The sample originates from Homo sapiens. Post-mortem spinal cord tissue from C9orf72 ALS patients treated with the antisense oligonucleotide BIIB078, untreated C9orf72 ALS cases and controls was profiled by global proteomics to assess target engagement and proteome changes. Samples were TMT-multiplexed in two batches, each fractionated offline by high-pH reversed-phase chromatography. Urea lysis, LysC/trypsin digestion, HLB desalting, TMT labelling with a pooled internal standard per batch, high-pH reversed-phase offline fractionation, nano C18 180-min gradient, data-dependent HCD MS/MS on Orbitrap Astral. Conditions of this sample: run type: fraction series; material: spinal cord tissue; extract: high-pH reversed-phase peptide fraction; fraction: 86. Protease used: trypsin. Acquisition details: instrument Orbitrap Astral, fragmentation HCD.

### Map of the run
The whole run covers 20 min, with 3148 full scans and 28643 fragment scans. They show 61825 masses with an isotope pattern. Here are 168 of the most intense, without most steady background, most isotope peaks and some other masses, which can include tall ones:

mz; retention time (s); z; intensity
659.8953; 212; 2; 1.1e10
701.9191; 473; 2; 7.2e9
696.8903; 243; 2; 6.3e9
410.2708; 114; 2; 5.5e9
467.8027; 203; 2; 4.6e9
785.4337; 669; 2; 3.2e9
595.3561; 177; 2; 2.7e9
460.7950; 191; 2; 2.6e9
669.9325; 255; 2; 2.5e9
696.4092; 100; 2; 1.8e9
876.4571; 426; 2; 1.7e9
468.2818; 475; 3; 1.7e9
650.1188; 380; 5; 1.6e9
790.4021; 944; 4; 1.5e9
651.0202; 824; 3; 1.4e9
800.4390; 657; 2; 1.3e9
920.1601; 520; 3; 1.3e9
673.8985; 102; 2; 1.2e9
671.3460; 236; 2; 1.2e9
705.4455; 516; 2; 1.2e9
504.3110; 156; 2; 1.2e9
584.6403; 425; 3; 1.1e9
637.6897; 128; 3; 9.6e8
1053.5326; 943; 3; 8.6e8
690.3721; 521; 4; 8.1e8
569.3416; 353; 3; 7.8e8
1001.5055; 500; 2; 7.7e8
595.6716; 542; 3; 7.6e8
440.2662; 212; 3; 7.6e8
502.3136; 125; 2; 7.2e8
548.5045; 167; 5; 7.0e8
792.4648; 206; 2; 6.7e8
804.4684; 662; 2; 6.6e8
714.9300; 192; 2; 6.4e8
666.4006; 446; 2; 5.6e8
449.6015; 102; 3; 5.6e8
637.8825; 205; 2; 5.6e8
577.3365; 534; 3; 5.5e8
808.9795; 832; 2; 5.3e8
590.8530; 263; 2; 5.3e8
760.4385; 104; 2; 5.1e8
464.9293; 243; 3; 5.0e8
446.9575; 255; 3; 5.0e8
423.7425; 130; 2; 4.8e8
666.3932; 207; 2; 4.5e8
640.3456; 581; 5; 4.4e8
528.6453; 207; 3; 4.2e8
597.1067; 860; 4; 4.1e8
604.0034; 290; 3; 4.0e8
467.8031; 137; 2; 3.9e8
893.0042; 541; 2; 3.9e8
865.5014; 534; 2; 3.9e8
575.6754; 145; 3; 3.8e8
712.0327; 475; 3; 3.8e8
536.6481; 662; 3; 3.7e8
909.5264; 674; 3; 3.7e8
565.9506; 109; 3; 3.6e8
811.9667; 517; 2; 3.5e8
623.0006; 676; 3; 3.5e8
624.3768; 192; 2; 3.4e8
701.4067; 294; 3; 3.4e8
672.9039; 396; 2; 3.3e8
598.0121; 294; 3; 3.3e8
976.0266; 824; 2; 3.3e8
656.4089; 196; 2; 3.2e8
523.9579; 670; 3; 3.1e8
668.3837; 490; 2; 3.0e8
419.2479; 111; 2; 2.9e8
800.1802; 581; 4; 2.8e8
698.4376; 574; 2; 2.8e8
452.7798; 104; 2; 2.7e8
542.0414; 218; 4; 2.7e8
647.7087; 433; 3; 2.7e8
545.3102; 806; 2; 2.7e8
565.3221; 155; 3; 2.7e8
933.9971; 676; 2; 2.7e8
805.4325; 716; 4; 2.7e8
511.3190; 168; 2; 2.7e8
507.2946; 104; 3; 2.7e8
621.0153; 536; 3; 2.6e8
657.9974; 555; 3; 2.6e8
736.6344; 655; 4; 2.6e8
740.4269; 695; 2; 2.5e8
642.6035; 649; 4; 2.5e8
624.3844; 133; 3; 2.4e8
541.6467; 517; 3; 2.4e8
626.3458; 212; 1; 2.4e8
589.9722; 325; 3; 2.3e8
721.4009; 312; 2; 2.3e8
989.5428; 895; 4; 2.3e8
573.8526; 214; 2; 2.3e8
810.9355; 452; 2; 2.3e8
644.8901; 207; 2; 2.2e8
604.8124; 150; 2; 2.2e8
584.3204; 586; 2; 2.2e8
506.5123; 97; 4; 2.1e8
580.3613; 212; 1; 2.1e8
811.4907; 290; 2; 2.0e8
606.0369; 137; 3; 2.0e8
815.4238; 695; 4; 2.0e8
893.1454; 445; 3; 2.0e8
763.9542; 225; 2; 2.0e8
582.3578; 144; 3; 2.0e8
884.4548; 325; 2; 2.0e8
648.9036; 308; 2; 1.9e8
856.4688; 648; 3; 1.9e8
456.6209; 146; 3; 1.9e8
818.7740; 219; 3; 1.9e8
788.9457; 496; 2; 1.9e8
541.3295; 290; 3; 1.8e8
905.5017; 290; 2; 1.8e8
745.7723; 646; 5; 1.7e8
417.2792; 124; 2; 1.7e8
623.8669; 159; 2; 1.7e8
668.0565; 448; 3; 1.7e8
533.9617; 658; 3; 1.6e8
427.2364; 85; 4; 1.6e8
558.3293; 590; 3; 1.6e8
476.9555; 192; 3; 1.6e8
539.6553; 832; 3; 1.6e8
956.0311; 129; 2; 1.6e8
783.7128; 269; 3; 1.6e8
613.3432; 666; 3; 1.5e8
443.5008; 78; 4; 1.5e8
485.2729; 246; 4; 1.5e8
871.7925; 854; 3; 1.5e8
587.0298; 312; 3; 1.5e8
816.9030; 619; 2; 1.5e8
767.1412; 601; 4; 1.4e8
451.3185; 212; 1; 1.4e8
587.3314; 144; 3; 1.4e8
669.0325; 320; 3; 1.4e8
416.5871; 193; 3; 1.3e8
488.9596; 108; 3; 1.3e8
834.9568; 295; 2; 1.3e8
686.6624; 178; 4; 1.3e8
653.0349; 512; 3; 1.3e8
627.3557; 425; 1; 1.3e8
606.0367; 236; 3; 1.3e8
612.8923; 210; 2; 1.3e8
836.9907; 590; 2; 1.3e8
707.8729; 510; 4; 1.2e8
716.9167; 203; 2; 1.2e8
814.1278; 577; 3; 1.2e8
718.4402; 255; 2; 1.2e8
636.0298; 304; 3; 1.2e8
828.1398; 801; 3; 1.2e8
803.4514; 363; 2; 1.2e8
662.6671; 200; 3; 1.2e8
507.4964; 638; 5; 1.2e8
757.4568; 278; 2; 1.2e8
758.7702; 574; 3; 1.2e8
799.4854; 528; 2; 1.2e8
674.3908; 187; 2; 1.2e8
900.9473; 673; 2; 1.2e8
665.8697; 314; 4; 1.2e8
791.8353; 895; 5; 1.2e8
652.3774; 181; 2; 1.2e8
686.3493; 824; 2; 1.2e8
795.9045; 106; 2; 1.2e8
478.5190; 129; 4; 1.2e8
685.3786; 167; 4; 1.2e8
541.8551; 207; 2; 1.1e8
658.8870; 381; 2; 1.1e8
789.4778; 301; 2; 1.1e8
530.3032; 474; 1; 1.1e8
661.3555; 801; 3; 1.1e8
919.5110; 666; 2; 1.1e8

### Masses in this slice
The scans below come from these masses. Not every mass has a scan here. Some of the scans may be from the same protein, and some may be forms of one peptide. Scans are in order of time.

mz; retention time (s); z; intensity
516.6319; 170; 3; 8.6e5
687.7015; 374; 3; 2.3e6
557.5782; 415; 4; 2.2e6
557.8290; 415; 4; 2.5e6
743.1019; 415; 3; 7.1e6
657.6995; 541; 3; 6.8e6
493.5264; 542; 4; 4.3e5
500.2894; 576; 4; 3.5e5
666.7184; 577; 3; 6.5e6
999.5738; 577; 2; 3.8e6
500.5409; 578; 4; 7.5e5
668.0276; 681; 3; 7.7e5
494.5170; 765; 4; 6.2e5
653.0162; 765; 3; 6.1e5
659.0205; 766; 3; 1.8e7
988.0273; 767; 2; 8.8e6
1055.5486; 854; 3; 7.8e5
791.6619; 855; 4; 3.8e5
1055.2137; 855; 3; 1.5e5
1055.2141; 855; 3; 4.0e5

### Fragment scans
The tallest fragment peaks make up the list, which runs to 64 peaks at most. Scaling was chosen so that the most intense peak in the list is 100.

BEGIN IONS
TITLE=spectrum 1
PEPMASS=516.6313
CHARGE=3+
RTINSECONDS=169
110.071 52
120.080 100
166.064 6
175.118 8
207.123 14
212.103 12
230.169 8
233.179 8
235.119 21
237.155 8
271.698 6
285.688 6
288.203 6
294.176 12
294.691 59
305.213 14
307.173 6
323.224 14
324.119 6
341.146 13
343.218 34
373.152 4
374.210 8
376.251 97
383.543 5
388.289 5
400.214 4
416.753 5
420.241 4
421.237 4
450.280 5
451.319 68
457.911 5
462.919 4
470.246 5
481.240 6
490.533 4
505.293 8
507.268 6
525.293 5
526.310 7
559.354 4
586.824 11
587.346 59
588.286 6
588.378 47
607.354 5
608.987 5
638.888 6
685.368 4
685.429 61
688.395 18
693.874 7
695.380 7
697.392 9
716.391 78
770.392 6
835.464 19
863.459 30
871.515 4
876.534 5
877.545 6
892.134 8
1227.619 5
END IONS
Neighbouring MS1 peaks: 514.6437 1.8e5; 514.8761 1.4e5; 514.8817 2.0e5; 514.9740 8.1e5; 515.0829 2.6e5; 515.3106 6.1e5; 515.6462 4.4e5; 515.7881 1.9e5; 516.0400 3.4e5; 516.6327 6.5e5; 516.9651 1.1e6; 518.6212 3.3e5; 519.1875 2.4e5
Candidates, best first:
1) (tmtpro)-APNEFPHK(tmtpro) [confident]
Protein: Sorting nexin-27 (SNX27, Q96L92)
Peak assignments: 451.319 -> y1; 588.378 -> y2; 294.691 -> y2++; 685.429 -> y3; 343.218 -> y3++; 416.753 -> y4++; 586.824 -> y7++; 376.251 -> b1; 587.346 -> b3; 716.391 -> b4; 863.459 -> b5; 559.354 -> a3; 688.395 -> a4; 835.464 -> a5; 207.123 -> int. PH-CO; 212.103 -> int. PN; 235.119 -> int. PH; 341.146 -> int. PNE; 110.071 -> immonium H; 120.080 -> immonium F; 305.213 -> whole tag

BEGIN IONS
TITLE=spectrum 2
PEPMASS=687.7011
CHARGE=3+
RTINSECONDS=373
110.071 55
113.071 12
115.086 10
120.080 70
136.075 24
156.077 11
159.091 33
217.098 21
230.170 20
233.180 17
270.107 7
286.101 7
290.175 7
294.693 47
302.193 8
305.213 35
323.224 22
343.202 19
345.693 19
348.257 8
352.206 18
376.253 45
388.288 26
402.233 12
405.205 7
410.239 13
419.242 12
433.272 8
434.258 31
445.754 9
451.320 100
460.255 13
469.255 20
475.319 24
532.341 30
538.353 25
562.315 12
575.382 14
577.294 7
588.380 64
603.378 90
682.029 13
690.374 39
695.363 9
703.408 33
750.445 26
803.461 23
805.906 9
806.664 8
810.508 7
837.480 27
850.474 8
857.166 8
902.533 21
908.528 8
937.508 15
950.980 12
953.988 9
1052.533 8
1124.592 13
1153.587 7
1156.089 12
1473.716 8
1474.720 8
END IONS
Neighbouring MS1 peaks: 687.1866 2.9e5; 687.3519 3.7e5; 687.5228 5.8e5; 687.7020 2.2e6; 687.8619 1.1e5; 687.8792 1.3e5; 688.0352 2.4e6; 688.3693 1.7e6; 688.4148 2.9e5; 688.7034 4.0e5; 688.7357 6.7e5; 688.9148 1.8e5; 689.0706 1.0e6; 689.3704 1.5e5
Candidates, best first:
1) (tmtpro)-AVGAFSATDSFDHK(tmtpro) [confident]
Protein: Parvalbumin alpha (PVALB, P20472)
Peak assignments: 451.320 -> y1; 588.380 -> y2; 294.693 -> y2++; 703.408 -> y3; 352.206 -> y3++; 850.474 -> y4; 937.508 -> y5; 469.255 -> y5++; 1052.533 -> y6; 1153.587 -> y7; 577.294 -> y7++; 376.253 -> b1; 475.319 -> b2; 532.341 -> b3; 603.378 -> b4; 750.445 -> b5; 837.480 -> b6; 908.528 -> b7; 1124.592 -> b9; 1473.716 -> b12; 343.202 -> y3-H2O++; 460.255 -> y5-H2O++; 348.257 -> a1; 575.382 -> a4; 682.029 -> prec-NH3+++; 110.071 -> immonium H; 120.080 -> immonium F; 305.213 -> whole tag; 1474.720 -> b12 iso1

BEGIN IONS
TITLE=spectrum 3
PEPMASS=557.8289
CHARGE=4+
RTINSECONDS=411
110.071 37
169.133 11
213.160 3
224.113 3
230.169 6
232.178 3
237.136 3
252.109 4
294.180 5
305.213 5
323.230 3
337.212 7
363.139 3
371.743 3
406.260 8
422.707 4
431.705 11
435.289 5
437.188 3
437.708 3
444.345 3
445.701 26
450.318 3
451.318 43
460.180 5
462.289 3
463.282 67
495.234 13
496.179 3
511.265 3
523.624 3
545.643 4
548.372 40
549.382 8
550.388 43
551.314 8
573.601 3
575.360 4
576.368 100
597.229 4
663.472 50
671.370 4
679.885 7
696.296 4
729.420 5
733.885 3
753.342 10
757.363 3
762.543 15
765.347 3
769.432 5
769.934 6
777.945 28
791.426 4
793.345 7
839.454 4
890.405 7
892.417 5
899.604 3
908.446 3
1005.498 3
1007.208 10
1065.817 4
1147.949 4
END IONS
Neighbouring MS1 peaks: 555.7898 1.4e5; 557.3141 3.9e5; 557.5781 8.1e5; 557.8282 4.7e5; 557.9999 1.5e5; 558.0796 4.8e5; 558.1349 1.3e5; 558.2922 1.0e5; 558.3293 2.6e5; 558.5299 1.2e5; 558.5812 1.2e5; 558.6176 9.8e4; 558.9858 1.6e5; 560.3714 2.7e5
Candidates, best first:
1) (tmtpro)-TGLPPVTDENHVIVK(tmtpro) with an M+1 precursor [confident]
Protein: Microtubule-associated protein 2 (MAP2, P11137)
Peak assignments: 451.318 -> y1; 550.388 -> y2; 663.472 -> y3; 762.543 -> y4; 899.604 -> y5; 679.885 -> y9++; 729.420 -> y10++; 777.945 -> y11++; 551.314 -> y12+++; 406.260 -> b1; 463.282 -> b2; 576.368 -> b3; 839.454 -> b13++; 671.370 -> y9-NH3++; 769.432 -> y11-NH3++; 435.289 -> a2; 548.372 -> a3; 213.160 -> int. VI; 224.113 -> int. NH-CO; 237.136 -> int. HV; 252.109 -> int. NH; 294.180 -> int. PPV; 496.179 -> int. DENH; 110.071 -> immonium H; 305.213 -> whole tag; 769.934 -> y11-NH3++ iso1

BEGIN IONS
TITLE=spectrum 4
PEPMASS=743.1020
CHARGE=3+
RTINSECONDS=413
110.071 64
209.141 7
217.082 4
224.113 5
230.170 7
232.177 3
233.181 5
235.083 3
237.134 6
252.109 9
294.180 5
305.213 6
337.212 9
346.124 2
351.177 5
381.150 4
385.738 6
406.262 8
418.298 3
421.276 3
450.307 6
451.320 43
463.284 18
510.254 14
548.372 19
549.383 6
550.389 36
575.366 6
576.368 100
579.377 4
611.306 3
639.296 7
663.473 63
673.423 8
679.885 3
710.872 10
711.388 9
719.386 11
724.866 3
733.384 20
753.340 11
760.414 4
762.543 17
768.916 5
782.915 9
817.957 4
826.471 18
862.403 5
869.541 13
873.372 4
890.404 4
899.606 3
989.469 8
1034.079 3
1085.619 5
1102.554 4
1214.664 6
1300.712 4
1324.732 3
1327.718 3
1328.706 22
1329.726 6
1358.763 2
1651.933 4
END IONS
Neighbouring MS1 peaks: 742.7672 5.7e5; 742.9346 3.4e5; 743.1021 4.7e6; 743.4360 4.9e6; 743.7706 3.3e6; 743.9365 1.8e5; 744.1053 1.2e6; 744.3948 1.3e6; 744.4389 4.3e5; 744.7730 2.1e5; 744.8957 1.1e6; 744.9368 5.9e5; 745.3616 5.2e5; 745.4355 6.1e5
Candidates, best first:
1) (tmtpro)-TGLPPVTDENHVIVK(tmtpro) [confident]
Protein: Microtubule-associated protein 2 (MAP2, P11137)
Peak assignments: 451.320 -> y1; 550.389 -> y2; 663.473 -> y3; 762.543 -> y4; 899.606 -> y5; 450.307 -> y5++; 1358.763 -> y9; 679.885 -> y9++; 1651.933 -> y12; 826.471 -> y12++; 406.262 -> b1; 463.284 -> b2; 576.368 -> b3; 673.423 -> b4; 869.541 -> b6; 1085.619 -> b8; 1214.664 -> b9; 1328.706 -> b10; 733.384 -> b11++; 782.915 -> b12++; 817.957 -> y12-NH3++; 724.866 -> b11-NH3++; 548.372 -> a3; 1300.712 -> a10; 209.141 -> int. HV-CO; 217.082 -> int. TD; 224.113 -> int. NH-CO; 237.134 -> int. HV; 252.109 -> int. NH; 294.180 -> int. PPV; 346.124 -> int. TDE; 351.177 -> int. NHV; 381.150 -> int. ENH; 510.254 -> int. PPVTD; 639.296 -> int. PPVTDE; 110.071 -> immonium H; 305.213 -> whole tag

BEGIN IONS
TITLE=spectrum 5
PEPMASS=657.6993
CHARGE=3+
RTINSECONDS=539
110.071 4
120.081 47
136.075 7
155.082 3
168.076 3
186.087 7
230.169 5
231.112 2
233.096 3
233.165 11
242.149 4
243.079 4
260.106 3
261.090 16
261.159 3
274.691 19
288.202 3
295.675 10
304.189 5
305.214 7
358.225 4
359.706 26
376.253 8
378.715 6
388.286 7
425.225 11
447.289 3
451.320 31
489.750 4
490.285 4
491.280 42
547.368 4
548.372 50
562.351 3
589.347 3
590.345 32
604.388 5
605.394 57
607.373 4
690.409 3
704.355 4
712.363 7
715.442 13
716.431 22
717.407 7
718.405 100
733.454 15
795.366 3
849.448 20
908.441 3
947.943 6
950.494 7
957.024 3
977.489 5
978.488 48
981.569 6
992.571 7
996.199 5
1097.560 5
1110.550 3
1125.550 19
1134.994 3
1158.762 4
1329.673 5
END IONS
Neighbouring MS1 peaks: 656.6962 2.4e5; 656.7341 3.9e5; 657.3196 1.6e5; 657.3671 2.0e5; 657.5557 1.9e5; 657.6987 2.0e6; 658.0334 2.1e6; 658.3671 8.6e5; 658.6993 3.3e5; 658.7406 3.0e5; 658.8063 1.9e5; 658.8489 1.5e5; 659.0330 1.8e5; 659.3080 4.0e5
Candidates, best first:
1) (tmtpro)-ADVQMEFIQGPK(tmtpro) [confident]
Protein: Microtubule-associated protein 2 (MAP2, P11137)
Peak assignments: 451.320 -> y1; 548.372 -> y2; 274.691 -> y2++; 605.394 -> y3; 733.454 -> y4; 376.253 -> b1; 491.280 -> b2; 590.345 -> b3; 718.405 -> b4; 849.448 -> b5; 978.488 -> b6; 1125.550 -> b7; 715.442 -> y4-H2O; 716.431 -> y4-NH3; 562.351 -> a3; 690.409 -> a4; 950.494 -> a6; 1097.560 -> a7; 155.082 -> int. GP; 186.087 -> int. QG; 233.096 -> int. ME-CO; 233.165 -> int. FI-CO; 242.149 -> int. IQ; 243.079 -> int. ME-H2O; 260.106 -> int. QM; 261.090 -> int. ME; 261.159 -> int. FI; 120.081 -> immonium F; 305.214 -> whole tag

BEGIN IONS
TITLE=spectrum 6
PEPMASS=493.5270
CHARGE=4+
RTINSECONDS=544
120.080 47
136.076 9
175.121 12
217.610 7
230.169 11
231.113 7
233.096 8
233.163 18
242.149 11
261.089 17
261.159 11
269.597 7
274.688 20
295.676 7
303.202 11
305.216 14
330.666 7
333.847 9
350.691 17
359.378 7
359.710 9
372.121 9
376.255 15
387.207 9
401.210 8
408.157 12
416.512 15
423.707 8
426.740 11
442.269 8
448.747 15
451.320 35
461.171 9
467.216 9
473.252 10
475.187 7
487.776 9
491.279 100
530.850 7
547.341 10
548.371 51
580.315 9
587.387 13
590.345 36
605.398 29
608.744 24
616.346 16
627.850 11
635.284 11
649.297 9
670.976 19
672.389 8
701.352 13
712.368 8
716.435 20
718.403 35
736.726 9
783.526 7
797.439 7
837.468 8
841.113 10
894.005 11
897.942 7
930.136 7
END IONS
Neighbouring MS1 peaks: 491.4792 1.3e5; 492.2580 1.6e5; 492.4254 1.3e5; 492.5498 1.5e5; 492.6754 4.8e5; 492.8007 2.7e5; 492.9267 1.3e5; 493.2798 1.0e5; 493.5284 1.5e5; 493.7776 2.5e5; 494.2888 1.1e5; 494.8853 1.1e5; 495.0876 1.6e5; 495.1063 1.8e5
The same neutral mass as scan 5, in a different charge state and at about the same time. The peaks in common include that scan's b1, b2, b3, b4, y1, y2, y2++ and y3.
Candidates, best first:
1) (tmtpro)-ADVQMEFIQGPK(tmtpro) [confident]
Protein: Microtubule-associated protein 2 (MAP2, P11137)
Peak assignments: 451.320 -> y1; 548.371 -> y2; 274.688 -> y2++; 605.398 -> y3; 303.202 -> y3++; 376.255 -> b1; 491.279 -> b2; 590.345 -> b3; 718.403 -> b4; 587.387 -> y3-H2O; 716.435 -> y4-NH3; 233.096 -> int. ME-CO; 233.163 -> int. FI-CO; 242.149 -> int. IQ; 261.089 -> int. ME; 261.159 -> int. FI; 408.157 -> int. MEF; 120.080 -> immonium F; 305.216 -> whole tag

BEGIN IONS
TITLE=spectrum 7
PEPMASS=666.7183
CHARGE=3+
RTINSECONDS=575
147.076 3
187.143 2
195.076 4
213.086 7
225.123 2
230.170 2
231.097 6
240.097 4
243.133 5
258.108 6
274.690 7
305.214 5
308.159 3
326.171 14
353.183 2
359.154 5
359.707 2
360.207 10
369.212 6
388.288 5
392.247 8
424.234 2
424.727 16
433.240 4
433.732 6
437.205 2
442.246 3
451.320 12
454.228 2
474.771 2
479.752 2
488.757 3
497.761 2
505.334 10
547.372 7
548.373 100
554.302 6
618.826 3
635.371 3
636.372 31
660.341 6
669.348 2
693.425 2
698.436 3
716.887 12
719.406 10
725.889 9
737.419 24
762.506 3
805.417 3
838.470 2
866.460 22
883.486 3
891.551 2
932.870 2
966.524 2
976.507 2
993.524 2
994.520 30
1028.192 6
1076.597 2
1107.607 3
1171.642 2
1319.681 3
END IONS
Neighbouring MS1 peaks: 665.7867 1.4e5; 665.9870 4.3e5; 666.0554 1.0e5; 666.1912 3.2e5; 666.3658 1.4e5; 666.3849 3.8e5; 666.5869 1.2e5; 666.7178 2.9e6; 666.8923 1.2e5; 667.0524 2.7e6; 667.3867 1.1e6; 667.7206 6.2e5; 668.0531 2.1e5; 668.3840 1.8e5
Candidates, best first:
1) (tmtpro)-SIMTEQLETIPK(tmtpro) [confident]
Protein: Microtubule-associated protein 2 (MAP2, P11137)
Peak assignments: 451.320 -> y1; 548.373 -> y2; 274.690 -> y2++; 762.506 -> y4; 891.551 -> y5; 392.247 -> b1; 505.334 -> b2; 636.372 -> b3; 737.419 -> b4; 866.460 -> b5; 994.520 -> b6; 1107.607 -> b7; 719.406 -> b4-H2O; 976.507 -> b6-H2O; 1319.681 -> b9-H2O; 838.470 -> a5; 966.524 -> a6; 213.086 -> int. TE-H2O; 225.123 -> int. LE-H2O; 231.097 -> int. TE; 240.097 -> int. EQ-H2O; 243.133 -> int. LE; 258.108 -> int. EQ; 359.154 -> int. TEQ; 305.214 -> whole tag

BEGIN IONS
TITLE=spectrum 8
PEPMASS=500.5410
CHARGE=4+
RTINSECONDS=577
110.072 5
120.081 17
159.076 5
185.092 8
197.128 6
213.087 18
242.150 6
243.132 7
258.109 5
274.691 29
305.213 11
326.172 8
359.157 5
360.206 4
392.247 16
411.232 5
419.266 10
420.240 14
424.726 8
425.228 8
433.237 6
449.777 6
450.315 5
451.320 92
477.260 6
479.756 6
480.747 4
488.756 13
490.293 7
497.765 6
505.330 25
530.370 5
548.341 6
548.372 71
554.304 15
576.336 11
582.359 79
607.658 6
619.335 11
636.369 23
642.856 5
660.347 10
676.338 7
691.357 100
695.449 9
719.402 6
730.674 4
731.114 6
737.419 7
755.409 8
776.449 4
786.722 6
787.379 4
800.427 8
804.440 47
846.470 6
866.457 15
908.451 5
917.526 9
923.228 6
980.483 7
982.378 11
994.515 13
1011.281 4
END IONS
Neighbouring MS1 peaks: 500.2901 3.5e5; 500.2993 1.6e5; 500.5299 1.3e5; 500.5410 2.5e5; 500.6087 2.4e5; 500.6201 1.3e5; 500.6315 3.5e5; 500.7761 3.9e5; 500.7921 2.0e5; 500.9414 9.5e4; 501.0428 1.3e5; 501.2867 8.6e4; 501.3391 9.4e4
Candidates, best first:
1) (tmtpro)-SIMTEQLETIPK(tmtpro) with an M+1 precursor [confident]
Protein: Microtubule-associated protein 2 (MAP2, P11137)
Peak assignments: 451.320 -> y1; 548.372 -> y2; 274.691 -> y2++; 392.247 -> b1; 505.330 -> b2; 636.369 -> b3; 737.419 -> b4; 866.457 -> b5; 994.515 -> b6; 719.402 -> b4-H2O; 359.157 -> int. TEQ; 305.213 -> whole tag

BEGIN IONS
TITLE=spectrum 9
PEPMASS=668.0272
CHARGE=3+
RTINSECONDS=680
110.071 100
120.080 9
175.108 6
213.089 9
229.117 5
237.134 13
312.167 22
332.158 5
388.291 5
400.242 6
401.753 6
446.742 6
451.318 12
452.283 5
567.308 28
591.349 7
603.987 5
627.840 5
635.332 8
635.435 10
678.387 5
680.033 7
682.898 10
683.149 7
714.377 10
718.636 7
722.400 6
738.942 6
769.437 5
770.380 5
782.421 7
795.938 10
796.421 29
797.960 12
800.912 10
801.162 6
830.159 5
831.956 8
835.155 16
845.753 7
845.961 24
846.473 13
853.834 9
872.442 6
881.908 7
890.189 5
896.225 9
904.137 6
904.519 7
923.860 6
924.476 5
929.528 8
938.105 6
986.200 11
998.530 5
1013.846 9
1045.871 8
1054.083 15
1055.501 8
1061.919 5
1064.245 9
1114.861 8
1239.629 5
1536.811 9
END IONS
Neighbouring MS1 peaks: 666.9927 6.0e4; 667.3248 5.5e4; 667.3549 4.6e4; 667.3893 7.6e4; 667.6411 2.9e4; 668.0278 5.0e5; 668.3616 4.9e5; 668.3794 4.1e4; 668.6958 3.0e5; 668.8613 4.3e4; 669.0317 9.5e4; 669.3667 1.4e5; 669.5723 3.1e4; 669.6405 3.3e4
Candidates, best first:
1) (tmtpro)-FDFPDELRPAVVHGV [confident]
Protein: Myelin-associated glycoprotein (MAG, P20916)
Peak assignments: 175.108 -> y2; 312.167 -> y3; 678.387 -> y7; 452.283 -> b1; 567.308 -> b2; 714.377 -> b3; 1055.501 -> b6; 796.421 -> b11++; 845.961 -> b12++; 110.071 -> immonium H; 120.080 -> immonium F

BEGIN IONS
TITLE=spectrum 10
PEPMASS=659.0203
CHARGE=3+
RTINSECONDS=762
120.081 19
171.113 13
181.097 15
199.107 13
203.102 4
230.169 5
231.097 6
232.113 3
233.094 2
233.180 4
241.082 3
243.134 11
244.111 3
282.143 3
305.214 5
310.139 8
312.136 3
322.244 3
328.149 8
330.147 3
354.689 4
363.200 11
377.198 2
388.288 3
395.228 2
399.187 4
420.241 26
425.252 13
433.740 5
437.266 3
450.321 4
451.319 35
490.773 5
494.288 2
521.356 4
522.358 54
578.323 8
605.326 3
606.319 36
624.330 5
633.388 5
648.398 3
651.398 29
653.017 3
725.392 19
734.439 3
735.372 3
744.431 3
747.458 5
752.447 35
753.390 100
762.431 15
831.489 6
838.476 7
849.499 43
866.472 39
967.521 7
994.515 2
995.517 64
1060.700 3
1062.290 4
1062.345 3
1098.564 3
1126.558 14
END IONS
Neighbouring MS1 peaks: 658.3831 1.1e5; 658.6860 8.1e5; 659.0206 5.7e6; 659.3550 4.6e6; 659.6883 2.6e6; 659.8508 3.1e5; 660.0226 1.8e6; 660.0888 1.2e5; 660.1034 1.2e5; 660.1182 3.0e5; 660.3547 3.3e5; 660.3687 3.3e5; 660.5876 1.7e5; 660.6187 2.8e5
Candidates, best first:
1) (tmtpro)-DWFIEMPTEAK(tmtpro) [confident]
Protein: Microtubule-associated protein 2 (MAP2, P11137)
Peak assignments: 451.319 -> y1; 522.358 -> y2; 651.398 -> y3; 752.447 -> y4; 849.499 -> y5; 425.252 -> y5++; 490.773 -> y6++; 420.241 -> b1; 606.319 -> b2; 753.390 -> b3; 866.472 -> b4; 995.517 -> b5; 1126.558 -> b6; 633.388 -> y3-H2O; 734.439 -> y4-H2O; 831.489 -> y5-H2O; 735.372 -> b3-H2O; 578.323 -> a2; 725.392 -> a3; 838.476 -> a4; 967.521 -> a5; 1098.564 -> a6; 653.017 -> prec-H2O+++; 171.113 -> int. PT-CO; 181.097 -> int. PT-H2O; 199.107 -> int. PT; 203.102 -> int. TE-CO; 231.097 -> int. TE; 243.134 -> int. IE; 310.139 -> int. PTE-H2O; 312.136 -> int. MPT-H2O; 328.149 -> int. PTE; 330.147 -> int. MPT; 399.187 -> int. PTEA; 120.081 -> immonium F; 305.214 -> whole tag

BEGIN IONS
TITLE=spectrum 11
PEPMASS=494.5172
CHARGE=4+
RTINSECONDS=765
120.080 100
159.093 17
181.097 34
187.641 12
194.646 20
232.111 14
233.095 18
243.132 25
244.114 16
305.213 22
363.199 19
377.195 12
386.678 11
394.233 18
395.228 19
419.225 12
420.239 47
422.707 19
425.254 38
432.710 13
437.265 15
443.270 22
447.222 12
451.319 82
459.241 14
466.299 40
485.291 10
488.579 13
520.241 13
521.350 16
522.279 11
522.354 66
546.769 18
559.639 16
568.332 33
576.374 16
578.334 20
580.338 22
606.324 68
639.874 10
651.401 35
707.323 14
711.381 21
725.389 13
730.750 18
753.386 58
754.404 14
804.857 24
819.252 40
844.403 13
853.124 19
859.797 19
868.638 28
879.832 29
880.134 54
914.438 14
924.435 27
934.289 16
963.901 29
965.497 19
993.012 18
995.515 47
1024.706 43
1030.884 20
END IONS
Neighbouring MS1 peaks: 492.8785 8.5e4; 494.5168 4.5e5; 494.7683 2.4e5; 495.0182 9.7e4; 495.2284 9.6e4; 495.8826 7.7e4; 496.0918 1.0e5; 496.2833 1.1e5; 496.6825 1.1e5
Same neutral mass as scan 10, in a different charge state and at about the same time. Shared peaks include scan 10's b1, b2, b3, b5, y1, y2, y3 and y5++.
Candidates, best first:
1) (tmtpro)-DWFIEMPTEAK(tmtpro) [confident]
Protein: Microtubule-associated protein 2 (MAP2, P11137)
Peak assignments: 451.319 -> y1; 522.354 -> y2; 651.401 -> y3; 425.254 -> y5++; 420.239 -> b1; 606.324 -> b2; 753.386 -> b3; 995.515 -> b5; 578.334 -> a2; 725.389 -> a3; 120.080 -> immonium F; 159.093 -> immonium W; 305.213 -> whole tag

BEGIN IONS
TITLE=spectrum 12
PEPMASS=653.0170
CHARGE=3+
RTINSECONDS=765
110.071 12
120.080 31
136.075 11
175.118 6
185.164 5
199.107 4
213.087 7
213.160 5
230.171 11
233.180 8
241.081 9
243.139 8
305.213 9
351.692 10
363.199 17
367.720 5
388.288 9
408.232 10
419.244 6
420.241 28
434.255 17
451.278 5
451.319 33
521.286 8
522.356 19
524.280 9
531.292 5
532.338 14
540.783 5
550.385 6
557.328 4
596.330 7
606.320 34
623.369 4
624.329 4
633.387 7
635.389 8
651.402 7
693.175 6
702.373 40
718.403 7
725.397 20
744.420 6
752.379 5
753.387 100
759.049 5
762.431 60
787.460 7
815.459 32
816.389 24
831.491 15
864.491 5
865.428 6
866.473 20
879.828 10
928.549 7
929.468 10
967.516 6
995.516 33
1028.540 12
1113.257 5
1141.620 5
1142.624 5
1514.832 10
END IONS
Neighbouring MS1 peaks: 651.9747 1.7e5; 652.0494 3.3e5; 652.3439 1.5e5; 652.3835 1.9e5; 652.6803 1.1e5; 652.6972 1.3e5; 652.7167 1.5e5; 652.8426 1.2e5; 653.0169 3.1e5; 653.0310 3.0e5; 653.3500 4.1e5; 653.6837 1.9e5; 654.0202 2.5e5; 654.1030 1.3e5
Compared with scan 10, this peptide measures about 18.01 Da lighter. The peaks in common include scan 10's b1, b2, b3, b4, b5, y1, y2 and y3. Moved by the same mass: that scan's y5 to 831.491.
Candidates, best first:
1) (tmtpro)-DWFIEMPT(-h2o)EAK(tmtpro) [leaning]
2) (tmtpro)-DWFIEMPTE(-h2o)AK(tmtpro) [doubtful]
Too few site-determining ions to place the modification firmly.
Protein: Microtubule-associated protein 2 (MAP2, P11137)
Peak assignments for the first candidate: 451.319 -> y1; 522.356 -> y2; 651.402 -> y3; 367.720 -> y4++; 831.491 -> y5; 420.241 -> b1; 606.320 -> b2; 753.387 -> b3; 866.473 -> b4; 995.516 -> b5; 633.387 -> y3-H2O; 725.397 -> a3; 967.516 -> a5; 213.087 -> int. T(-h2o)E; 120.080 -> immonium F; 305.213 -> whole tag

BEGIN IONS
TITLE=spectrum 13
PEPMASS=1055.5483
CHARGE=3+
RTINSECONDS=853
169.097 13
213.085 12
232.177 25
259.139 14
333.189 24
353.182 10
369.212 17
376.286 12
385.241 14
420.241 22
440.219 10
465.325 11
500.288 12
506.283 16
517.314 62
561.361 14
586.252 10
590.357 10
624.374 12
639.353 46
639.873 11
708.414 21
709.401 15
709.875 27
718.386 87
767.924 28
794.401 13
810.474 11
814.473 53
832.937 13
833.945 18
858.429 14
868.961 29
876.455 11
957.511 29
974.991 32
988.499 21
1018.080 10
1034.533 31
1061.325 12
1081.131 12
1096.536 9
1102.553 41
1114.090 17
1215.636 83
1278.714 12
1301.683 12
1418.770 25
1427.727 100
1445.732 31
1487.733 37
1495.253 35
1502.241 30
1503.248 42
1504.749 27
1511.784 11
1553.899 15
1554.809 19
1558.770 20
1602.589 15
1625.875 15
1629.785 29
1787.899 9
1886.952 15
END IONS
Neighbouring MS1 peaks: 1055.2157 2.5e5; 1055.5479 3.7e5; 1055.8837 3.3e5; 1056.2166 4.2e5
Candidates, best first:
1) (tmtpro)-DFYK(tmtpro)N(deam)GTVMAPDLPEMLDLAGTR with an M+1 precursor [fairly confident]
Protein: Microtubule-associated protein 2 (MAP2, P11137)
Peak assignments: 333.189 -> y3; 517.314 -> y5; 876.455 -> y8; 1102.553 -> y10; 1215.636 -> y11; 1427.727 -> y13; 1629.785 -> y15; 1886.952 -> y18; 420.241 -> b1; 639.353 -> b5++; 718.386 -> b7++; 767.924 -> b8++; 868.961 -> b10++; 974.991 -> b12++; 1495.253 -> b22++; 259.139 -> y2-NH3; 500.288 -> y5-NH3; 1418.770 -> b7-NH3; 709.875 -> b7-NH3++; 169.097 -> int. AP; 213.085 -> int. PD; 586.252 -> int. PEMLD

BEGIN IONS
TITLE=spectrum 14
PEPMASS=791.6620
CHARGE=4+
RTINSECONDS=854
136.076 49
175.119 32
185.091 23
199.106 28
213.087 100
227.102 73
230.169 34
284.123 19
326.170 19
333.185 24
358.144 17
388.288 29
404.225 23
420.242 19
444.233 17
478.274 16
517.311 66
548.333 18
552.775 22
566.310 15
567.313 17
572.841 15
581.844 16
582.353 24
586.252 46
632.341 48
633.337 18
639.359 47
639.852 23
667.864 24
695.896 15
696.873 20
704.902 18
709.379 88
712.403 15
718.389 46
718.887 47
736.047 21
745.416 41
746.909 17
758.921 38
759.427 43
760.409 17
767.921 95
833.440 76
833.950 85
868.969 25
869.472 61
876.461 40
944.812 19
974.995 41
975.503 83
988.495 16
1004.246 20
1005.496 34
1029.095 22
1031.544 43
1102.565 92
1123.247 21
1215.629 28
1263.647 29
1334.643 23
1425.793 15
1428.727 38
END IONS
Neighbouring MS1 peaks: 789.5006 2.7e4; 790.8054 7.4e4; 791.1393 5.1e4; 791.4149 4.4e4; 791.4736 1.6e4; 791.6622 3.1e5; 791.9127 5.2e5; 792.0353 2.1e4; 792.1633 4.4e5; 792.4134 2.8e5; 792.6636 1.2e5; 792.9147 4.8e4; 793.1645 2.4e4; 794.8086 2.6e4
Candidates, best first:
1) (tmtpro)-DFYK(tmtpro)N(deam)GTVMAPDLPEMLDLAGTR [confident]
Protein: Microtubule-associated protein 2 (MAP2, P11137)
Peak assignments: 175.119 -> y1; 333.185 -> y3; 404.225 -> y4; 517.311 -> y5; 632.341 -> y6; 745.416 -> y7; 876.461 -> y8; 1005.496 -> y9; 1102.565 -> y10; 1215.629 -> y11; 420.242 -> b1; 567.313 -> b2; 581.844 -> b4++; 639.359 -> b5++; 667.864 -> b6++; 718.389 -> b7++; 767.921 -> b8++; 833.440 -> b9++; 868.969 -> b10++; 974.995 -> b12++; 1031.544 -> b13++; 988.495 -> y9-NH3; 572.841 -> b4-H2O++; 709.379 -> b7-H2O++; 758.921 -> b8-H2O++; 185.091 -> int. PD-CO; 199.106 -> int. PE-CO; 213.087 -> int. PD; 227.102 -> int. PE; 284.123 -> int. APD; 326.170 -> int. PDL; 358.144 -> int. PEM; 548.333 -> int. K(tmtpro)N(deam); 586.252 -> int. PEMLD; 136.076 -> immonium Y; 718.887 -> b7++ iso1; 759.427 -> b8-H2O++ iso1; 975.503 -> b12++ iso1

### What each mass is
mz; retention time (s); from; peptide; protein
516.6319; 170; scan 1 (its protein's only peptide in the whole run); (tmtpro)-APNEFPHK(tmtpro); SNX27 (rests on one peptide)
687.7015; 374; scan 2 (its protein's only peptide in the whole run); (tmtpro)-AVGAFSATDSFDHK(tmtpro); PVALB (rests on one peptide)
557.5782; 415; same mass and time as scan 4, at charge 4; (tmtpro)-TGLPPVTDENHVIVK(tmtpro); MAP2
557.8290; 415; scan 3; (tmtpro)-TGLPPVTDENHVIVK(tmtpro) with an M+1 precursor; MAP2
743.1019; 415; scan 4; (tmtpro)-TGLPPVTDENHVIVK(tmtpro); MAP2
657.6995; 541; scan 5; (tmtpro)-ADVQMEFIQGPK(tmtpro); MAP2
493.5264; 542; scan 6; (tmtpro)-ADVQMEFIQGPK(tmtpro); MAP2
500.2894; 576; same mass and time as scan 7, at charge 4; (tmtpro)-SIMTEQLETIPK(tmtpro); MAP2
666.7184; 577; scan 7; (tmtpro)-SIMTEQLETIPK(tmtpro); MAP2
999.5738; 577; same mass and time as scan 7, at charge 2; (tmtpro)-SIMTEQLETIPK(tmtpro); MAP2
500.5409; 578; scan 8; (tmtpro)-SIMTEQLETIPK(tmtpro) with an M+1 precursor; MAP2
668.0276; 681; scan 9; (tmtpro)-FDFPDELRPAVVHGV; MAG
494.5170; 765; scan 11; (tmtpro)-DWFIEMPTEAK(tmtpro); MAP2
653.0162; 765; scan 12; (tmtpro)-DWFIEMPT(-h2o)EAK(tmtpro) (site uncertain); MAP2
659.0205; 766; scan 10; (tmtpro)-DWFIEMPTEAK(tmtpro); MAP2
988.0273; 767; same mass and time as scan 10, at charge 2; (tmtpro)-DWFIEMPTEAK(tmtpro); MAP2
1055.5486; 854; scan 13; (tmtpro)-DFYK(tmtpro)N(deam)GTVMAPDLPEMLDLAGTR with an M+1 precursor; MAP2
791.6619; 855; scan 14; (tmtpro)-DFYK(tmtpro)N(deam)GTVMAPDLPEMLDLAGTR; MAP2
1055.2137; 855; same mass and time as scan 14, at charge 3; (tmtpro)-DFYK(tmtpro)N(deam)GTVMAPDLPEMLDLAGTR; MAP2
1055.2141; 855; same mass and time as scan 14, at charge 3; (tmtpro)-DFYK(tmtpro)N(deam)GTVMAPDLPEMLDLAGTR; MAP2

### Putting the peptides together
- Scans 3, 4, 5, 6, 7, 8, 10, 11, 12, 13 and 14: 5 peptides of Microtubule-associated protein 2 (MAP2, P11137). These scans cover residues 264-274, 794-816, 845-859, 1190-1201 and 1398-1409 of its 1827 residues.